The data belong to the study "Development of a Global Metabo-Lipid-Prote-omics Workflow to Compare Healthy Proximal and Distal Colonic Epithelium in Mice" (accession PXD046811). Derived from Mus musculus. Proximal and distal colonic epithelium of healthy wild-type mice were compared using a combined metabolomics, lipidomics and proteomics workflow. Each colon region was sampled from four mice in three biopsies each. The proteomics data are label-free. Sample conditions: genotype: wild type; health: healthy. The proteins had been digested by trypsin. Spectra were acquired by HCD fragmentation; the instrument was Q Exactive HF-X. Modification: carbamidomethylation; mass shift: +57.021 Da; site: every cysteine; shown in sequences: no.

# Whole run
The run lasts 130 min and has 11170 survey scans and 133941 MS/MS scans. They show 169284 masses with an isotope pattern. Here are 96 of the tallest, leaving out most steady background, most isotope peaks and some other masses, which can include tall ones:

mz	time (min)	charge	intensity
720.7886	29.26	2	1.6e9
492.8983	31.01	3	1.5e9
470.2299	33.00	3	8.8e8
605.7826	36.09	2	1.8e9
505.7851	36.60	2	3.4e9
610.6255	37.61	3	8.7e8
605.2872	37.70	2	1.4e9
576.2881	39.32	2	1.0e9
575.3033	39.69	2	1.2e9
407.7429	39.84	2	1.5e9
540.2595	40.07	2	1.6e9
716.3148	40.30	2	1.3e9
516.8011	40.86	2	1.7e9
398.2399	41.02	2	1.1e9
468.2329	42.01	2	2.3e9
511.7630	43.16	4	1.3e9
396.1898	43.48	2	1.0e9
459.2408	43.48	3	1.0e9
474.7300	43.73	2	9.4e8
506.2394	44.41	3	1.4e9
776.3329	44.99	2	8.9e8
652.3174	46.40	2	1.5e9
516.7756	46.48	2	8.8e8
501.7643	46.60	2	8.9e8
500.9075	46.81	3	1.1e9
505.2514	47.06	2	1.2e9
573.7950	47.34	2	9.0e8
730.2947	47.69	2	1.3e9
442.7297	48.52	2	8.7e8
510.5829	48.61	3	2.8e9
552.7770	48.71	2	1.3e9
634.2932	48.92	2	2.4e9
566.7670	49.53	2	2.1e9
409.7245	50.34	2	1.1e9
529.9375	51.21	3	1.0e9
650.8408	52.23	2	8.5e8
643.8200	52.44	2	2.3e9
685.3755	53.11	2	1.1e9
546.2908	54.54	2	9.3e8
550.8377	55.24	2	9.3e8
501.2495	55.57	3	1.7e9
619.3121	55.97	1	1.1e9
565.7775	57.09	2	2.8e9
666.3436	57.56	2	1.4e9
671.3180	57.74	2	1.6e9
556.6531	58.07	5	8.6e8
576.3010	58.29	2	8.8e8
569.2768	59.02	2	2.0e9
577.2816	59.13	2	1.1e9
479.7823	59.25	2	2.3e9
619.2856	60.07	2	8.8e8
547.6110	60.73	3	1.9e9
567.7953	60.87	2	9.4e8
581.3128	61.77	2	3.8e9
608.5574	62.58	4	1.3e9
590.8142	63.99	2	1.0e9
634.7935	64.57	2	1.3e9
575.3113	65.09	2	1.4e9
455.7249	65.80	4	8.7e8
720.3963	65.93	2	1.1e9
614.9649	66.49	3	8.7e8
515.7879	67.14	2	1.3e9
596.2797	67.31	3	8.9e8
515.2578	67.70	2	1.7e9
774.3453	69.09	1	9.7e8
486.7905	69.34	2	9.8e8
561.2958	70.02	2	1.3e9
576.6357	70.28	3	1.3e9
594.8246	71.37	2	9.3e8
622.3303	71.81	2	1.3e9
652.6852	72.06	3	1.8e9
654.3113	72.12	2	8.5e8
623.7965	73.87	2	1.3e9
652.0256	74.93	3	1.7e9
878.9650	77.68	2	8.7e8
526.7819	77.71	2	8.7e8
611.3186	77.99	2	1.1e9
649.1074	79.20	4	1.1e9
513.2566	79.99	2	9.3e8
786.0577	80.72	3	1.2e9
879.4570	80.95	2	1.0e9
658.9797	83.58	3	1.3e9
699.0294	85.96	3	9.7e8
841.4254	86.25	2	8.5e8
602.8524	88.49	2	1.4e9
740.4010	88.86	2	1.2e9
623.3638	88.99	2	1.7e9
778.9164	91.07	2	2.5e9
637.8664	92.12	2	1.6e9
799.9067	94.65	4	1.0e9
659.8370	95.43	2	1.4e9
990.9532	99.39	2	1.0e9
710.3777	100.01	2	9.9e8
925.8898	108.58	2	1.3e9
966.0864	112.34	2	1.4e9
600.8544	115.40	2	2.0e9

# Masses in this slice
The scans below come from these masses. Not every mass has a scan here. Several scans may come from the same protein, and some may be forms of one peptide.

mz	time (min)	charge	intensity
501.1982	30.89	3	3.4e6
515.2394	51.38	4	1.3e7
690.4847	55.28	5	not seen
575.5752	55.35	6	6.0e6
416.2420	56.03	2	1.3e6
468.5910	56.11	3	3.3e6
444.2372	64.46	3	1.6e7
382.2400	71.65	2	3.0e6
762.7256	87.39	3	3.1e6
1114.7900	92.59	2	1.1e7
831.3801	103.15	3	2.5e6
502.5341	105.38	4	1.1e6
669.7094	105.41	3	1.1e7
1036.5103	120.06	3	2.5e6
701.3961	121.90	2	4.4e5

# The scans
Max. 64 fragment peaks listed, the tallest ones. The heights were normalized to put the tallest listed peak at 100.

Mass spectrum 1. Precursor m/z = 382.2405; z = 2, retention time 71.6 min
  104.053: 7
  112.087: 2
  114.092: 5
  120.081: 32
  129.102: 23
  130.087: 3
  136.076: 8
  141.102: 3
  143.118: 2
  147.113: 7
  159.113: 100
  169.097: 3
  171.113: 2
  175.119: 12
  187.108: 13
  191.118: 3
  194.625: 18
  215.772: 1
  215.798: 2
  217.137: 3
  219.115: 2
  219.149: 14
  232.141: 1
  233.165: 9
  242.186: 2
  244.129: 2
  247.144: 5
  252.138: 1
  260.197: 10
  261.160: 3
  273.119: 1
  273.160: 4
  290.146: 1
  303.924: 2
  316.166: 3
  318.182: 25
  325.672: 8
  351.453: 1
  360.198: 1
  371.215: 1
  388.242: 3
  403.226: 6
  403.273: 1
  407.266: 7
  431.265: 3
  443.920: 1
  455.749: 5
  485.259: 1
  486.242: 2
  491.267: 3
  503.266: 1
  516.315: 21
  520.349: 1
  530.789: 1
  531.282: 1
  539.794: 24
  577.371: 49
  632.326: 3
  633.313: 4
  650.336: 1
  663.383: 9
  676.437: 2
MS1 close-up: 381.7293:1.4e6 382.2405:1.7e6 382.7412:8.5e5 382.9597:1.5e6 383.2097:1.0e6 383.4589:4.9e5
Sequence: SVGLFIK
How sure: near certain, 99%
Source protein: C1GALT1-specific chaperone 1 (C1galt1c1, Q9JMG2)
Peak labels: 147.113 y1, 260.197 y2, 407.266 y3, 520.349 y4, 577.371 y5, 676.437 y6, 187.108 b2, 244.129 b3, 129.102 y1-H2O, 130.087 y1-NH3, 242.186 y2-H2O, 169.097 b2-H2O, 159.113 a2, 143.118 internal GL-CO, 171.113 internal GL, 233.165 internal LF-CO, 261.160 internal LF, 318.182 internal GLF, 431.265 internal GLFI, 120.081 imm(F)

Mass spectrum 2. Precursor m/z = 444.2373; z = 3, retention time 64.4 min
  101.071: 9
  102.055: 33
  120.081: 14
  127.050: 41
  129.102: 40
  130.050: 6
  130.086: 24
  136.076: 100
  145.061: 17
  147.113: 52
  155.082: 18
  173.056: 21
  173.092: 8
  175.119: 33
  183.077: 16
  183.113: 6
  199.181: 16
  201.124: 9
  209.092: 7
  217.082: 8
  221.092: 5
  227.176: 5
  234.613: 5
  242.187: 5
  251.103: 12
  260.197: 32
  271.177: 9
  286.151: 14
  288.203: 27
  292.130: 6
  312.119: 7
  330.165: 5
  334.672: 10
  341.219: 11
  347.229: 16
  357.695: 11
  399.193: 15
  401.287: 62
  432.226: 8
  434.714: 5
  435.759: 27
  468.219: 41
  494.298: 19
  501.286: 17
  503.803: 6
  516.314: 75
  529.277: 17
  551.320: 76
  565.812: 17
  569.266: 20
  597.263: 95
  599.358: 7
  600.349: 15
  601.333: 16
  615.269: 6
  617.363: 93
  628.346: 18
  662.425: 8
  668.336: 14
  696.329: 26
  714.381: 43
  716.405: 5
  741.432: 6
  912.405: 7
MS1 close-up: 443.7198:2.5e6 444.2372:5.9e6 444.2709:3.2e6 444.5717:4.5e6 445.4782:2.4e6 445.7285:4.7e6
Sequence: EAEREVTDLLR
How sure: near certain, 99%
Source protein: Laminin subunit gamma-1 (Lamc1, P02468)
Peak labels: 175.119 y1, 288.203 y2, 401.287 y3, 516.314 y4, 617.363 y5, 501.286 y8++, 565.812 y9++, 601.333 y10++, 615.269 b5, 271.177 y2-NH3, 183.077 b2-H2O, 312.119 b3-H2O, 468.219 b4-H2O, 234.613 b4-H2O++, 597.263 b5-H2O, 696.329 b6-H2O, 399.193 b7-H2O++, 912.405 b8-H2O, 102.055 a1, 173.092 a2, 183.113 internal VT-H2O, 199.181 internal LL-CO, 201.124 internal VT, 217.082 internal TD, 227.176 internal LL, 286.151 internal ER, 330.165 internal EVT

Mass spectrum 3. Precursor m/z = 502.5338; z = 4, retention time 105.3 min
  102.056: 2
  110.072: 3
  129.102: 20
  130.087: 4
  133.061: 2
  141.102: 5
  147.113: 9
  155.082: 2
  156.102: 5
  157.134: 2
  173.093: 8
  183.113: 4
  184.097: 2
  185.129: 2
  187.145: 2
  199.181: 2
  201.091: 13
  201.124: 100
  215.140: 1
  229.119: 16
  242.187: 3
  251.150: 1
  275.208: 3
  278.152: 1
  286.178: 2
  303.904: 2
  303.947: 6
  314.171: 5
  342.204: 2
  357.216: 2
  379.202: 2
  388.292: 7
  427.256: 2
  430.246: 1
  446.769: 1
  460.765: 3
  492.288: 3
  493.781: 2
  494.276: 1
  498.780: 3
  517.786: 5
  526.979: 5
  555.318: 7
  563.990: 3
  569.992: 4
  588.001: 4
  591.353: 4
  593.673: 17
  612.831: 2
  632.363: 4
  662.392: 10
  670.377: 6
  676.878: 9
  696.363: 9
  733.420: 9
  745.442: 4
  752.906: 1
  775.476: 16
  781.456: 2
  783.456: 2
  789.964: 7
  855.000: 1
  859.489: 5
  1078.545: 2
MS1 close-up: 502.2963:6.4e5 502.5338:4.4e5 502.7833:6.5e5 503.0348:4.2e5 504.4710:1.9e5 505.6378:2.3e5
Sequence: DIAEIIKDIHNLEDIKK
How sure: near certain, 99%
Source protein: Laminin subunit gamma-1 (Lamc1, P02468)
Peak labels: 147.113 y1, 275.208 y2, 388.292 y3, 632.363 y5, 745.442 y6, 859.489 y7, 430.246 y7++, 498.780 y8++, 555.318 y9++, 612.831 y10++, 676.878 y11++, 733.420 y12++, 789.964 y13++, 526.979 y13+++, 569.992 y14+++, 593.673 y15+++, 229.119 b2, 783.456 b7, 752.906 b13++, 129.102 y1-H2O, 130.087 y1-NH3, 781.456 y13-NH3++, 201.124 a2, 157.134 internal IA-CO, 185.129 internal IA, 242.187 internal IK, 251.150 internal IH, 314.171 internal IAE, 357.216 internal IKD, 427.256 internal IAEI, 494.276 internal KDIH, 102.056 imm(E), 110.072 imm(H)

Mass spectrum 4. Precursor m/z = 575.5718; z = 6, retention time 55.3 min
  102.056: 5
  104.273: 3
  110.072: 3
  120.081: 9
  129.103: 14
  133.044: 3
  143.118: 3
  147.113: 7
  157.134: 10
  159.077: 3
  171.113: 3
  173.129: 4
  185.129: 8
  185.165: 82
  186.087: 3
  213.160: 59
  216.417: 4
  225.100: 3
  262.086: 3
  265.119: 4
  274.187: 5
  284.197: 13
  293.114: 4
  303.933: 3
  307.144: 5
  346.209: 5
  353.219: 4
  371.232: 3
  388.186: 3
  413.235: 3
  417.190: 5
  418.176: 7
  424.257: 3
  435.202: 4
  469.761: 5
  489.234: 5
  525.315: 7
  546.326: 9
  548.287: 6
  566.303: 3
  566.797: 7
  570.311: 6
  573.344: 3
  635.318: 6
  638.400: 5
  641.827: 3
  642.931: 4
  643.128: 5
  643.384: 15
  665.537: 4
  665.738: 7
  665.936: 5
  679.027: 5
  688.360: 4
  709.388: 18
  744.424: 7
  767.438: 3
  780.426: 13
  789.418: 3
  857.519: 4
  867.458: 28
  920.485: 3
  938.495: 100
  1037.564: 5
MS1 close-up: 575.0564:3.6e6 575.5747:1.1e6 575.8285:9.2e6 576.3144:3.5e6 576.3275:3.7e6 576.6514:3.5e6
Sequence: CETNHFGFGPEGCKPCDCHHEGSLSLQCK
How sure: toss-up, 60%
Source protein: Laminin subunit gamma-1 (Lamc1, P02468), if the peptide is right
Peak labels: 147.113 y1, 307.144 y2, 435.202 y3, 548.287 y4, 635.318 y5, 129.103 y1-H2O, 417.190 y3-H2O, 418.176 y3-NH3, 133.044 a1, 262.086 a2, 102.056 imm(E), 110.072 imm(H), 120.081 imm(F)
Probable co-eluting peptide: LVASAYSIAQK (2+, m/z 575.83): 213.160 b2, 284.197 b3, 346.209 y3, 371.232 b4, 546.326 y5, 709.388 y6, 780.426 y7, 867.458 y8, 938.495 y9, 1037.564 y10

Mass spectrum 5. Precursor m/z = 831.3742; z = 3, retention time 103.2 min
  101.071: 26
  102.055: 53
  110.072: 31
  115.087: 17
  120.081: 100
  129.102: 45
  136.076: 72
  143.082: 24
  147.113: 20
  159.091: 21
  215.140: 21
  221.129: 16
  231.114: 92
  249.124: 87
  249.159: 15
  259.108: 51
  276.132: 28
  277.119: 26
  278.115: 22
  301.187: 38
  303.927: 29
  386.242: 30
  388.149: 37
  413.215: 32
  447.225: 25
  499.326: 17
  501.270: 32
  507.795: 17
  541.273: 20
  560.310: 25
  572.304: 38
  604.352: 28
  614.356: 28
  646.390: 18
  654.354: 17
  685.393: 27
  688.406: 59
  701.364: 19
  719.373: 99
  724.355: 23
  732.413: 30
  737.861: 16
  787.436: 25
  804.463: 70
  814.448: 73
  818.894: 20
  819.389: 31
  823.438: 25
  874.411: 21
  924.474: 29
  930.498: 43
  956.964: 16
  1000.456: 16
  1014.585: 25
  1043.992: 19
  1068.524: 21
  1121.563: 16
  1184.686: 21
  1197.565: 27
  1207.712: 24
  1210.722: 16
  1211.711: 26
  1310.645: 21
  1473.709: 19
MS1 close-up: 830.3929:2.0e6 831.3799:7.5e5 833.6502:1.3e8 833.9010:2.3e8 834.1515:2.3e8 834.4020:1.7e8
Sequence: EFESSFQ(deam)YYLENNWLQHEK
How sure: very likely, 95%
Source protein: Small ribosomal subunit protein mS29 (Dap3, Q9ER88)
Peak labels: 147.113 y1, 413.215 y3, 541.273 y4, 654.354 y5, 1068.524 y8, 1197.565 y9, 1310.645 y10, 1473.709 y11, 818.894 y12++, 1000.456 y15++, 1043.992 y16++, 277.119 b2, 129.102 y1-H2O, 874.411 y13-H2O++, 259.108 b2-H2O, 388.149 b3-H2O, 102.055 a1, 249.124 a2, 101.071 imm(Q), 110.072 imm(H), 120.081 imm(F), 136.076 imm(Y), 159.091 imm(W), 819.389 y12++ isotope

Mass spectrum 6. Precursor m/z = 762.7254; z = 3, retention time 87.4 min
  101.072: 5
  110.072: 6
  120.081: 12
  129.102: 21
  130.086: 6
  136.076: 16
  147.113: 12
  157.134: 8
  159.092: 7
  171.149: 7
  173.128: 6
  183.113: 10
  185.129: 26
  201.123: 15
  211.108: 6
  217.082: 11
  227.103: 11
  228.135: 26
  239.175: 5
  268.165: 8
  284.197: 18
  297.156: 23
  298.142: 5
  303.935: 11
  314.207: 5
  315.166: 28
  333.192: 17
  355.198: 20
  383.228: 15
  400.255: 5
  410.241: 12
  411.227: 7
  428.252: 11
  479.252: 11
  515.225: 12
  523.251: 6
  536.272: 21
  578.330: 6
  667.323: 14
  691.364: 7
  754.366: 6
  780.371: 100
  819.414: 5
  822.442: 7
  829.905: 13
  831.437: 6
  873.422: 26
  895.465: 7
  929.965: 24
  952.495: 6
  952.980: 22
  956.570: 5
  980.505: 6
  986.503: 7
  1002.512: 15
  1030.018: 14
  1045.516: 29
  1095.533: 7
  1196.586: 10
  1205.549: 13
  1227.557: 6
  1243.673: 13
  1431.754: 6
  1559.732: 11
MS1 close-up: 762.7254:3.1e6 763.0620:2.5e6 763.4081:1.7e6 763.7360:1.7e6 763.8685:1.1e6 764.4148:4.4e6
Sequence: LNSLLSVPEKCPEQGGMIWK
How sure: near certain, 99%
Source protein: C1GALT1-specific chaperone 1 (C1galt1c1, Q9JMG2)
Peak labels: 147.113 y1, 333.192 y2, 691.364 y6, 819.414 y7, 1045.516 y9, 1205.549 y10, 667.323 y11++, 1559.732 y13, 780.371 y13++, 829.905 y14++, 873.422 y15++, 929.965 y16++, 986.503 y17++, 1030.018 y18++, 228.135 b2, 315.166 b3, 428.252 b4, 129.102 y1-H2O, 130.086 y1-NH3, 211.108 b2-NH3, 297.156 b3-H2O, 298.142 b3-NH3, 410.241 b4-H2O, 411.227 b4-NH3, 400.255 a4, 173.128 internal SL-CO, 183.113 internal SL-H2O, 201.123 internal SL, 227.103 internal PE, 314.207 internal SLL, 355.198 internal PEK, 515.225 internal PEKC, 101.072 imm(Q), 159.092 imm(W)
Probable co-eluting peptide: SELTDSASVLDNFK (2+, m/z 763.38): 217.082 b2, 523.251 y4, 822.442 y7, 980.505 y9, 1095.533 y10, 1196.586 y11

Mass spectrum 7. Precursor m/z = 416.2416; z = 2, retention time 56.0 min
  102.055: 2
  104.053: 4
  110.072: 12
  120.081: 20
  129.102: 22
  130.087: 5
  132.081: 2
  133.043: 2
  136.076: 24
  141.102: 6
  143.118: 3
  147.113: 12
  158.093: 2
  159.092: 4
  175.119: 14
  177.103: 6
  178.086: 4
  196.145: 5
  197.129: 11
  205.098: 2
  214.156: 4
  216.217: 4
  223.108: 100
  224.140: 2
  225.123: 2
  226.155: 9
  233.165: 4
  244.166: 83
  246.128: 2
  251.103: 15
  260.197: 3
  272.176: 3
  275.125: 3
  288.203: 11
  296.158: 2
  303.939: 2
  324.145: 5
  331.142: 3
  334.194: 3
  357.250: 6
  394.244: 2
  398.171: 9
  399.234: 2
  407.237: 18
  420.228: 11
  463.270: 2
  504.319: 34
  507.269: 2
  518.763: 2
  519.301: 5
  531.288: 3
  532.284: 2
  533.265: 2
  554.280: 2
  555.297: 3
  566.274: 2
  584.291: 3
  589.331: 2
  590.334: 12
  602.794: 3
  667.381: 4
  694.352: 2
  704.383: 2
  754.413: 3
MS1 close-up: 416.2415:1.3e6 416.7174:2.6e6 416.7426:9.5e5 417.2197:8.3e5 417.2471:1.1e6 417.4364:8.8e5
Sequence: QLAVCLK
How sure: very likely, 90%
Source protein: C1GALT1-specific chaperone 1 (C1galt1c1, Q9JMG2)
Peak labels: 147.113 y1, 260.197 y2, 420.228 y3, 519.301 y4, 590.334 y5, 129.102 y1-H2O, 130.087 y1-NH3, 224.140 b2-H2O, 225.123 b2-NH3, 296.158 b3-NH3, 394.244 b4-H2O, 554.280 b5-H2O, 214.156 a2, 407.237 precursor-H2O++, 133.043 imm(C(cam))

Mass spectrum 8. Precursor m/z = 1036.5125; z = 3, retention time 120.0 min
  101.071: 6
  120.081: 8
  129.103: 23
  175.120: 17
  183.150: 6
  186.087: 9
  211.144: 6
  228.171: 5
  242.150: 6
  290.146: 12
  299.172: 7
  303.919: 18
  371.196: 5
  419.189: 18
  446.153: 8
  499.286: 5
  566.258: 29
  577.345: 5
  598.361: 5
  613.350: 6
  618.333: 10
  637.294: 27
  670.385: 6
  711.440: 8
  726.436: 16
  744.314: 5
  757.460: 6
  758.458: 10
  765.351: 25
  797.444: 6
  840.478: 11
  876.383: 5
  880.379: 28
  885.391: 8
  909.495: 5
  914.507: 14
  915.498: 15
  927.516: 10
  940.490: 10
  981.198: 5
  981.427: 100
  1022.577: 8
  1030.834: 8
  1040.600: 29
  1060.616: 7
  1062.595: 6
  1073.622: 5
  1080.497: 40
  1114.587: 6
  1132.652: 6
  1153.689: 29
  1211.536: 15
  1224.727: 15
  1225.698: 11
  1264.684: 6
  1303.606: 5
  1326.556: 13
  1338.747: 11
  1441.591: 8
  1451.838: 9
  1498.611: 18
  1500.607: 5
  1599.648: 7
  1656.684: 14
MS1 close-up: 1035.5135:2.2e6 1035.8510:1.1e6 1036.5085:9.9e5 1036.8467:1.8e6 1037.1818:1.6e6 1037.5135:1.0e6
Sequence: VKLQELESLIANLGTGDDMVTDQAFEDR
How sure: near certain, 99%
Source protein: Laminin subunit gamma-1 (Lamc1, P02468)
Peak labels: 175.120 y1, 290.146 y2, 419.189 y3, 566.258 y4, 637.294 y5, 765.351 y6, 880.379 y7, 981.427 y8, 1080.497 y9, 1211.536 y10, 1326.556 y11, 1441.591 y12, 1498.611 y13, 1599.648 y14, 1656.684 y15, 885.391 y16++, 228.171 b2, 598.361 b5, 711.440 b6, 840.478 b7, 927.516 b8, 1040.600 b9, 1153.689 b10, 577.345 b10++, 1224.727 b11, 1451.838 b13, 726.436 b13++, 1114.587 b21++, 876.383 y16-H2O++, 211.144 b2-NH3, 909.495 b8-H2O, 1022.577 b9-H2O, 940.490 b18-NH3++, 1030.834 precursor-NH3+++, 186.087 internal AN, 242.150 internal LQ, 299.172 internal IAN, 499.286 internal KLQE, 101.071 imm(Q), 120.081 imm(F)

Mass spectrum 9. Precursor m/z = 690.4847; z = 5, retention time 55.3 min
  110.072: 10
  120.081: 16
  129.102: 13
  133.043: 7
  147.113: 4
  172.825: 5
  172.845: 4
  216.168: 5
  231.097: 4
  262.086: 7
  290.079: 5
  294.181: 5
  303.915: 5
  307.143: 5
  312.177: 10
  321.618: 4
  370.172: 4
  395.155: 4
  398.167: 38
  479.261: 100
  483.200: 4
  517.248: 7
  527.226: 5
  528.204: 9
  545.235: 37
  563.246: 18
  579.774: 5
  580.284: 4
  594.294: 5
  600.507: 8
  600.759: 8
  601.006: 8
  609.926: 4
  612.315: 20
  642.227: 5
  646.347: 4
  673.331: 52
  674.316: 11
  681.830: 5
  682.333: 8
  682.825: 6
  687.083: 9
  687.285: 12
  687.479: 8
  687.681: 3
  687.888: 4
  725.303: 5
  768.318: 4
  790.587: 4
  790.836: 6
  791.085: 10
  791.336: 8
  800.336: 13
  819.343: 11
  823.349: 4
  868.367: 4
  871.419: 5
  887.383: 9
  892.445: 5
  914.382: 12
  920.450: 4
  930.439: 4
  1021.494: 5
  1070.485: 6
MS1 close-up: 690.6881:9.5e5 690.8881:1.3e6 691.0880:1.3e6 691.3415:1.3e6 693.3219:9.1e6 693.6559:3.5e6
Sequence: CETNHFGFGPEGCKPCDCHHEGSLSLQCK
How sure: very likely, 90%
Source protein: Laminin subunit gamma-1 (Lamc1, P02468)
Peak labels: 147.113 y1, 307.143 y2, 892.445 y8, 1021.494 y9, 579.774 y10++, 914.382 y15++, 609.926 y15+++, 800.336 y20+++, 819.343 y21+++, 868.367 y22+++, 887.383 y23+++, 290.079 b2, 642.227 b5, 321.618 b5++, 395.155 b6++, 129.102 y1-H2O, 133.043 a1, 262.086 a2, 687.083 precursor-NH3^5, 110.072 imm(H), 120.081 imm(F), 687.285 precursor-NH3^5 isotope

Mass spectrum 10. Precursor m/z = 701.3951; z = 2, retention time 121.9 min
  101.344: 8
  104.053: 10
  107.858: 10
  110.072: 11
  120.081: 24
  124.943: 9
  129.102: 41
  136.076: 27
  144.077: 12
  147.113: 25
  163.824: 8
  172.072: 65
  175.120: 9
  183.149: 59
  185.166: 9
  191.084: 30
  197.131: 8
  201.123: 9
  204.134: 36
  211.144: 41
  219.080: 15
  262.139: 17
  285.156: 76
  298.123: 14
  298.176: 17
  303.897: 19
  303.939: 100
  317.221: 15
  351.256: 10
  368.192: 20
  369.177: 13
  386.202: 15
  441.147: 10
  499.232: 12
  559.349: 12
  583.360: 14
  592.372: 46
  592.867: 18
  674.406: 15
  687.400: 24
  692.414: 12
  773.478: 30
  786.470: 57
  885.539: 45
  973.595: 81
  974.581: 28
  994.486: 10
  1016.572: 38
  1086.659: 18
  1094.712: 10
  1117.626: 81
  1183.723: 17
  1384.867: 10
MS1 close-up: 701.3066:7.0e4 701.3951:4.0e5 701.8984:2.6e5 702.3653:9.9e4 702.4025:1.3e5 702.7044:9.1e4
Sequence: NGLTMVVQELLGK
How sure: near certain, 99%
Source protein: Serine/threonine-protein phosphatase 6 regulatory ankyrin repeat subunit A (Ankrd28, Q505D1)
Peak labels: 147.113 y1, 204.134 y2, 317.221 y3, 559.349 y5, 687.400 y6, 786.470 y7, 885.539 y8, 1016.572 y9, 1117.626 y10, 172.072 b2, 285.156 b3, 386.202 b4, 129.102 y1-H2O, 368.192 b4-H2O, 369.177 b4-NH3, 499.232 b5-H2O, 144.077 a2, 104.053 imm(M)

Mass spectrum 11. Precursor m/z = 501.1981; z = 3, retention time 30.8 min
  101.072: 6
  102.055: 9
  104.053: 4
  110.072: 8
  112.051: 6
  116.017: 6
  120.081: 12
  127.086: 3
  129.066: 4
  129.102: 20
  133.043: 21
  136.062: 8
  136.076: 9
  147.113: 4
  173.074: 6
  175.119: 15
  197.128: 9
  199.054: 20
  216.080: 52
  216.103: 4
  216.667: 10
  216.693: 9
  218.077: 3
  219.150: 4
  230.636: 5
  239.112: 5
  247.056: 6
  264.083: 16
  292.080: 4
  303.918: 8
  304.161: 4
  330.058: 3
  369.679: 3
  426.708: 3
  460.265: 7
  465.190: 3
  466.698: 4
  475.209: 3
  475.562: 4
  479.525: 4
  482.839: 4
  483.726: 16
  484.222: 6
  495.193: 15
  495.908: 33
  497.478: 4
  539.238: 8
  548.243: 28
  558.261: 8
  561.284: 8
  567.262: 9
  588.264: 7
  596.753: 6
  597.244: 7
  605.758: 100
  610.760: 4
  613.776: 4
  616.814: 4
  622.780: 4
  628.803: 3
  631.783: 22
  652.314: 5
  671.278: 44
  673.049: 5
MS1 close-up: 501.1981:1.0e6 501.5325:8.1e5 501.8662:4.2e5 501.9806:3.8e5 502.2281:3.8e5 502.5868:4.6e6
Sequence: CMDENNYDRER
How sure: near certain, 99%
Source protein: Coiled-coil-helix-coiled-coil-helix domain-containing protein 7 (Chchd7, Q8K2Q5)
Peak labels: 175.119 y1, 304.161 y2, 460.265 y3, 230.636 y3++, 369.679 y5++, 426.708 y6++, 483.726 y7++, 548.243 y8++, 605.758 y9++, 671.278 y10++, 292.080 b2, 558.261 y4-NH3, 475.209 y7-NH3++, 539.238 y8-H2O++, 596.753 y9-H2O++, 597.244 y9-NH3++, 133.043 a1, 264.083 a2, 495.193 precursor-H2O+++, 102.055 imm(E), 104.053 imm(M), 136.076 imm(Y)

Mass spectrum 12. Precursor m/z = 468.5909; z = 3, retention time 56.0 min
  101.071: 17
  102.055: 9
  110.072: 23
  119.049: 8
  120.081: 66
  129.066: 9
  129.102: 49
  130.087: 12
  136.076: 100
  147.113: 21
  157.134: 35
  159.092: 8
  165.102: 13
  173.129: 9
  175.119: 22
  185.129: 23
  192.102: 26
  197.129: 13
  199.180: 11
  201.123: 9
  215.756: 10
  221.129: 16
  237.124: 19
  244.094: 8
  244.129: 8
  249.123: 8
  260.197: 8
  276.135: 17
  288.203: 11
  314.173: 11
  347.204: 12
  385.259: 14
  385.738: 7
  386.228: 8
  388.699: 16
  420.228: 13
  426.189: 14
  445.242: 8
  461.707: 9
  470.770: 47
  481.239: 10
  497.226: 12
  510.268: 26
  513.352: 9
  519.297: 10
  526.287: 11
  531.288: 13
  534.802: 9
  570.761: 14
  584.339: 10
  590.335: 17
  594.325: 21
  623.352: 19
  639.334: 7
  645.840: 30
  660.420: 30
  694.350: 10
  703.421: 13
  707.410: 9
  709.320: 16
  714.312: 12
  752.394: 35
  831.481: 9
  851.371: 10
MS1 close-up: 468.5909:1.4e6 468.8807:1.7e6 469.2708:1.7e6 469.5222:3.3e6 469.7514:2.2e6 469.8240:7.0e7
Relative to scan 7, this peptide measures about 572.28 Da heavier. Shared peaks include scan 7's y1, y2, y3, y4 and y5.
Sequence: ISEDKQLAVCLK
How sure: very likely, 90%
Source protein: C1GALT1-specific chaperone 1 (C1galt1c1, Q9JMG2)
Peak labels: 147.113 y1, 260.197 y2, 420.228 y3, 519.297 y4, 590.335 y5, 703.421 y6, 831.481 y7, 645.840 y11++, 201.123 b2, 129.102 y1-H2O, 130.087 y1-NH3, 173.129 a2, 101.071 imm(Q), 102.055 imm(E)

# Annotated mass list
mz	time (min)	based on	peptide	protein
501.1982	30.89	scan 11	CMDENNYDRER	Chchd7
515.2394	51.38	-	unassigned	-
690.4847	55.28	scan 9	CETNHFGFGPEGCKPCDCHHEGSLSLQCK	Lamc1
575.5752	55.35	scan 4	CETNHFGFGPEGCKPCDCHHEGSLSLQCK (uncertain)	Lamc1, if the peptide is right
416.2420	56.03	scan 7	QLAVCLK	C1galt1c1
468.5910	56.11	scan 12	ISEDKQLAVCLK	C1galt1c1
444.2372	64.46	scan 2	EAEREVTDLLR	Lamc1
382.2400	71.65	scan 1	SVGLFIK	C1galt1c1
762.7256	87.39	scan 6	LNSLLSVPEKCPEQGGMIWK	C1galt1c1
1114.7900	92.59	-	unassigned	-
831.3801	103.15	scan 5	EFESSFQ(deam)YYLENNWLQHEK	Dap3
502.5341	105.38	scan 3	DIAEIIKDIHNLEDIKK	Lamc1
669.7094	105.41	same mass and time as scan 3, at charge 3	DIAEIIKDIHNLEDIKK	Lamc1
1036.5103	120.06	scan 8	VKLQELESLIANLGTGDDMVTDQAFEDR	Lamc1
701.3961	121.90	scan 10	NGLTMVVQELLGK	Ankrd28

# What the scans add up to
- Scans 1, 6, 7 and 12: 4 peptides of C1GALT1-specific chaperone 1 (C1galt1c1, Q9JMG2). These scans cover residues 195-226 and 248-254 of its 316 residues.
- Scans 2, 3, 8 and 9: 4 peptides of Laminin subunit gamma-1 (Lamc1, P02468). These scans cover residues 966-994, 1045-1072, 1075-1085 and 1576-1592 of its 1607 residues. Scan 4 may belong here too.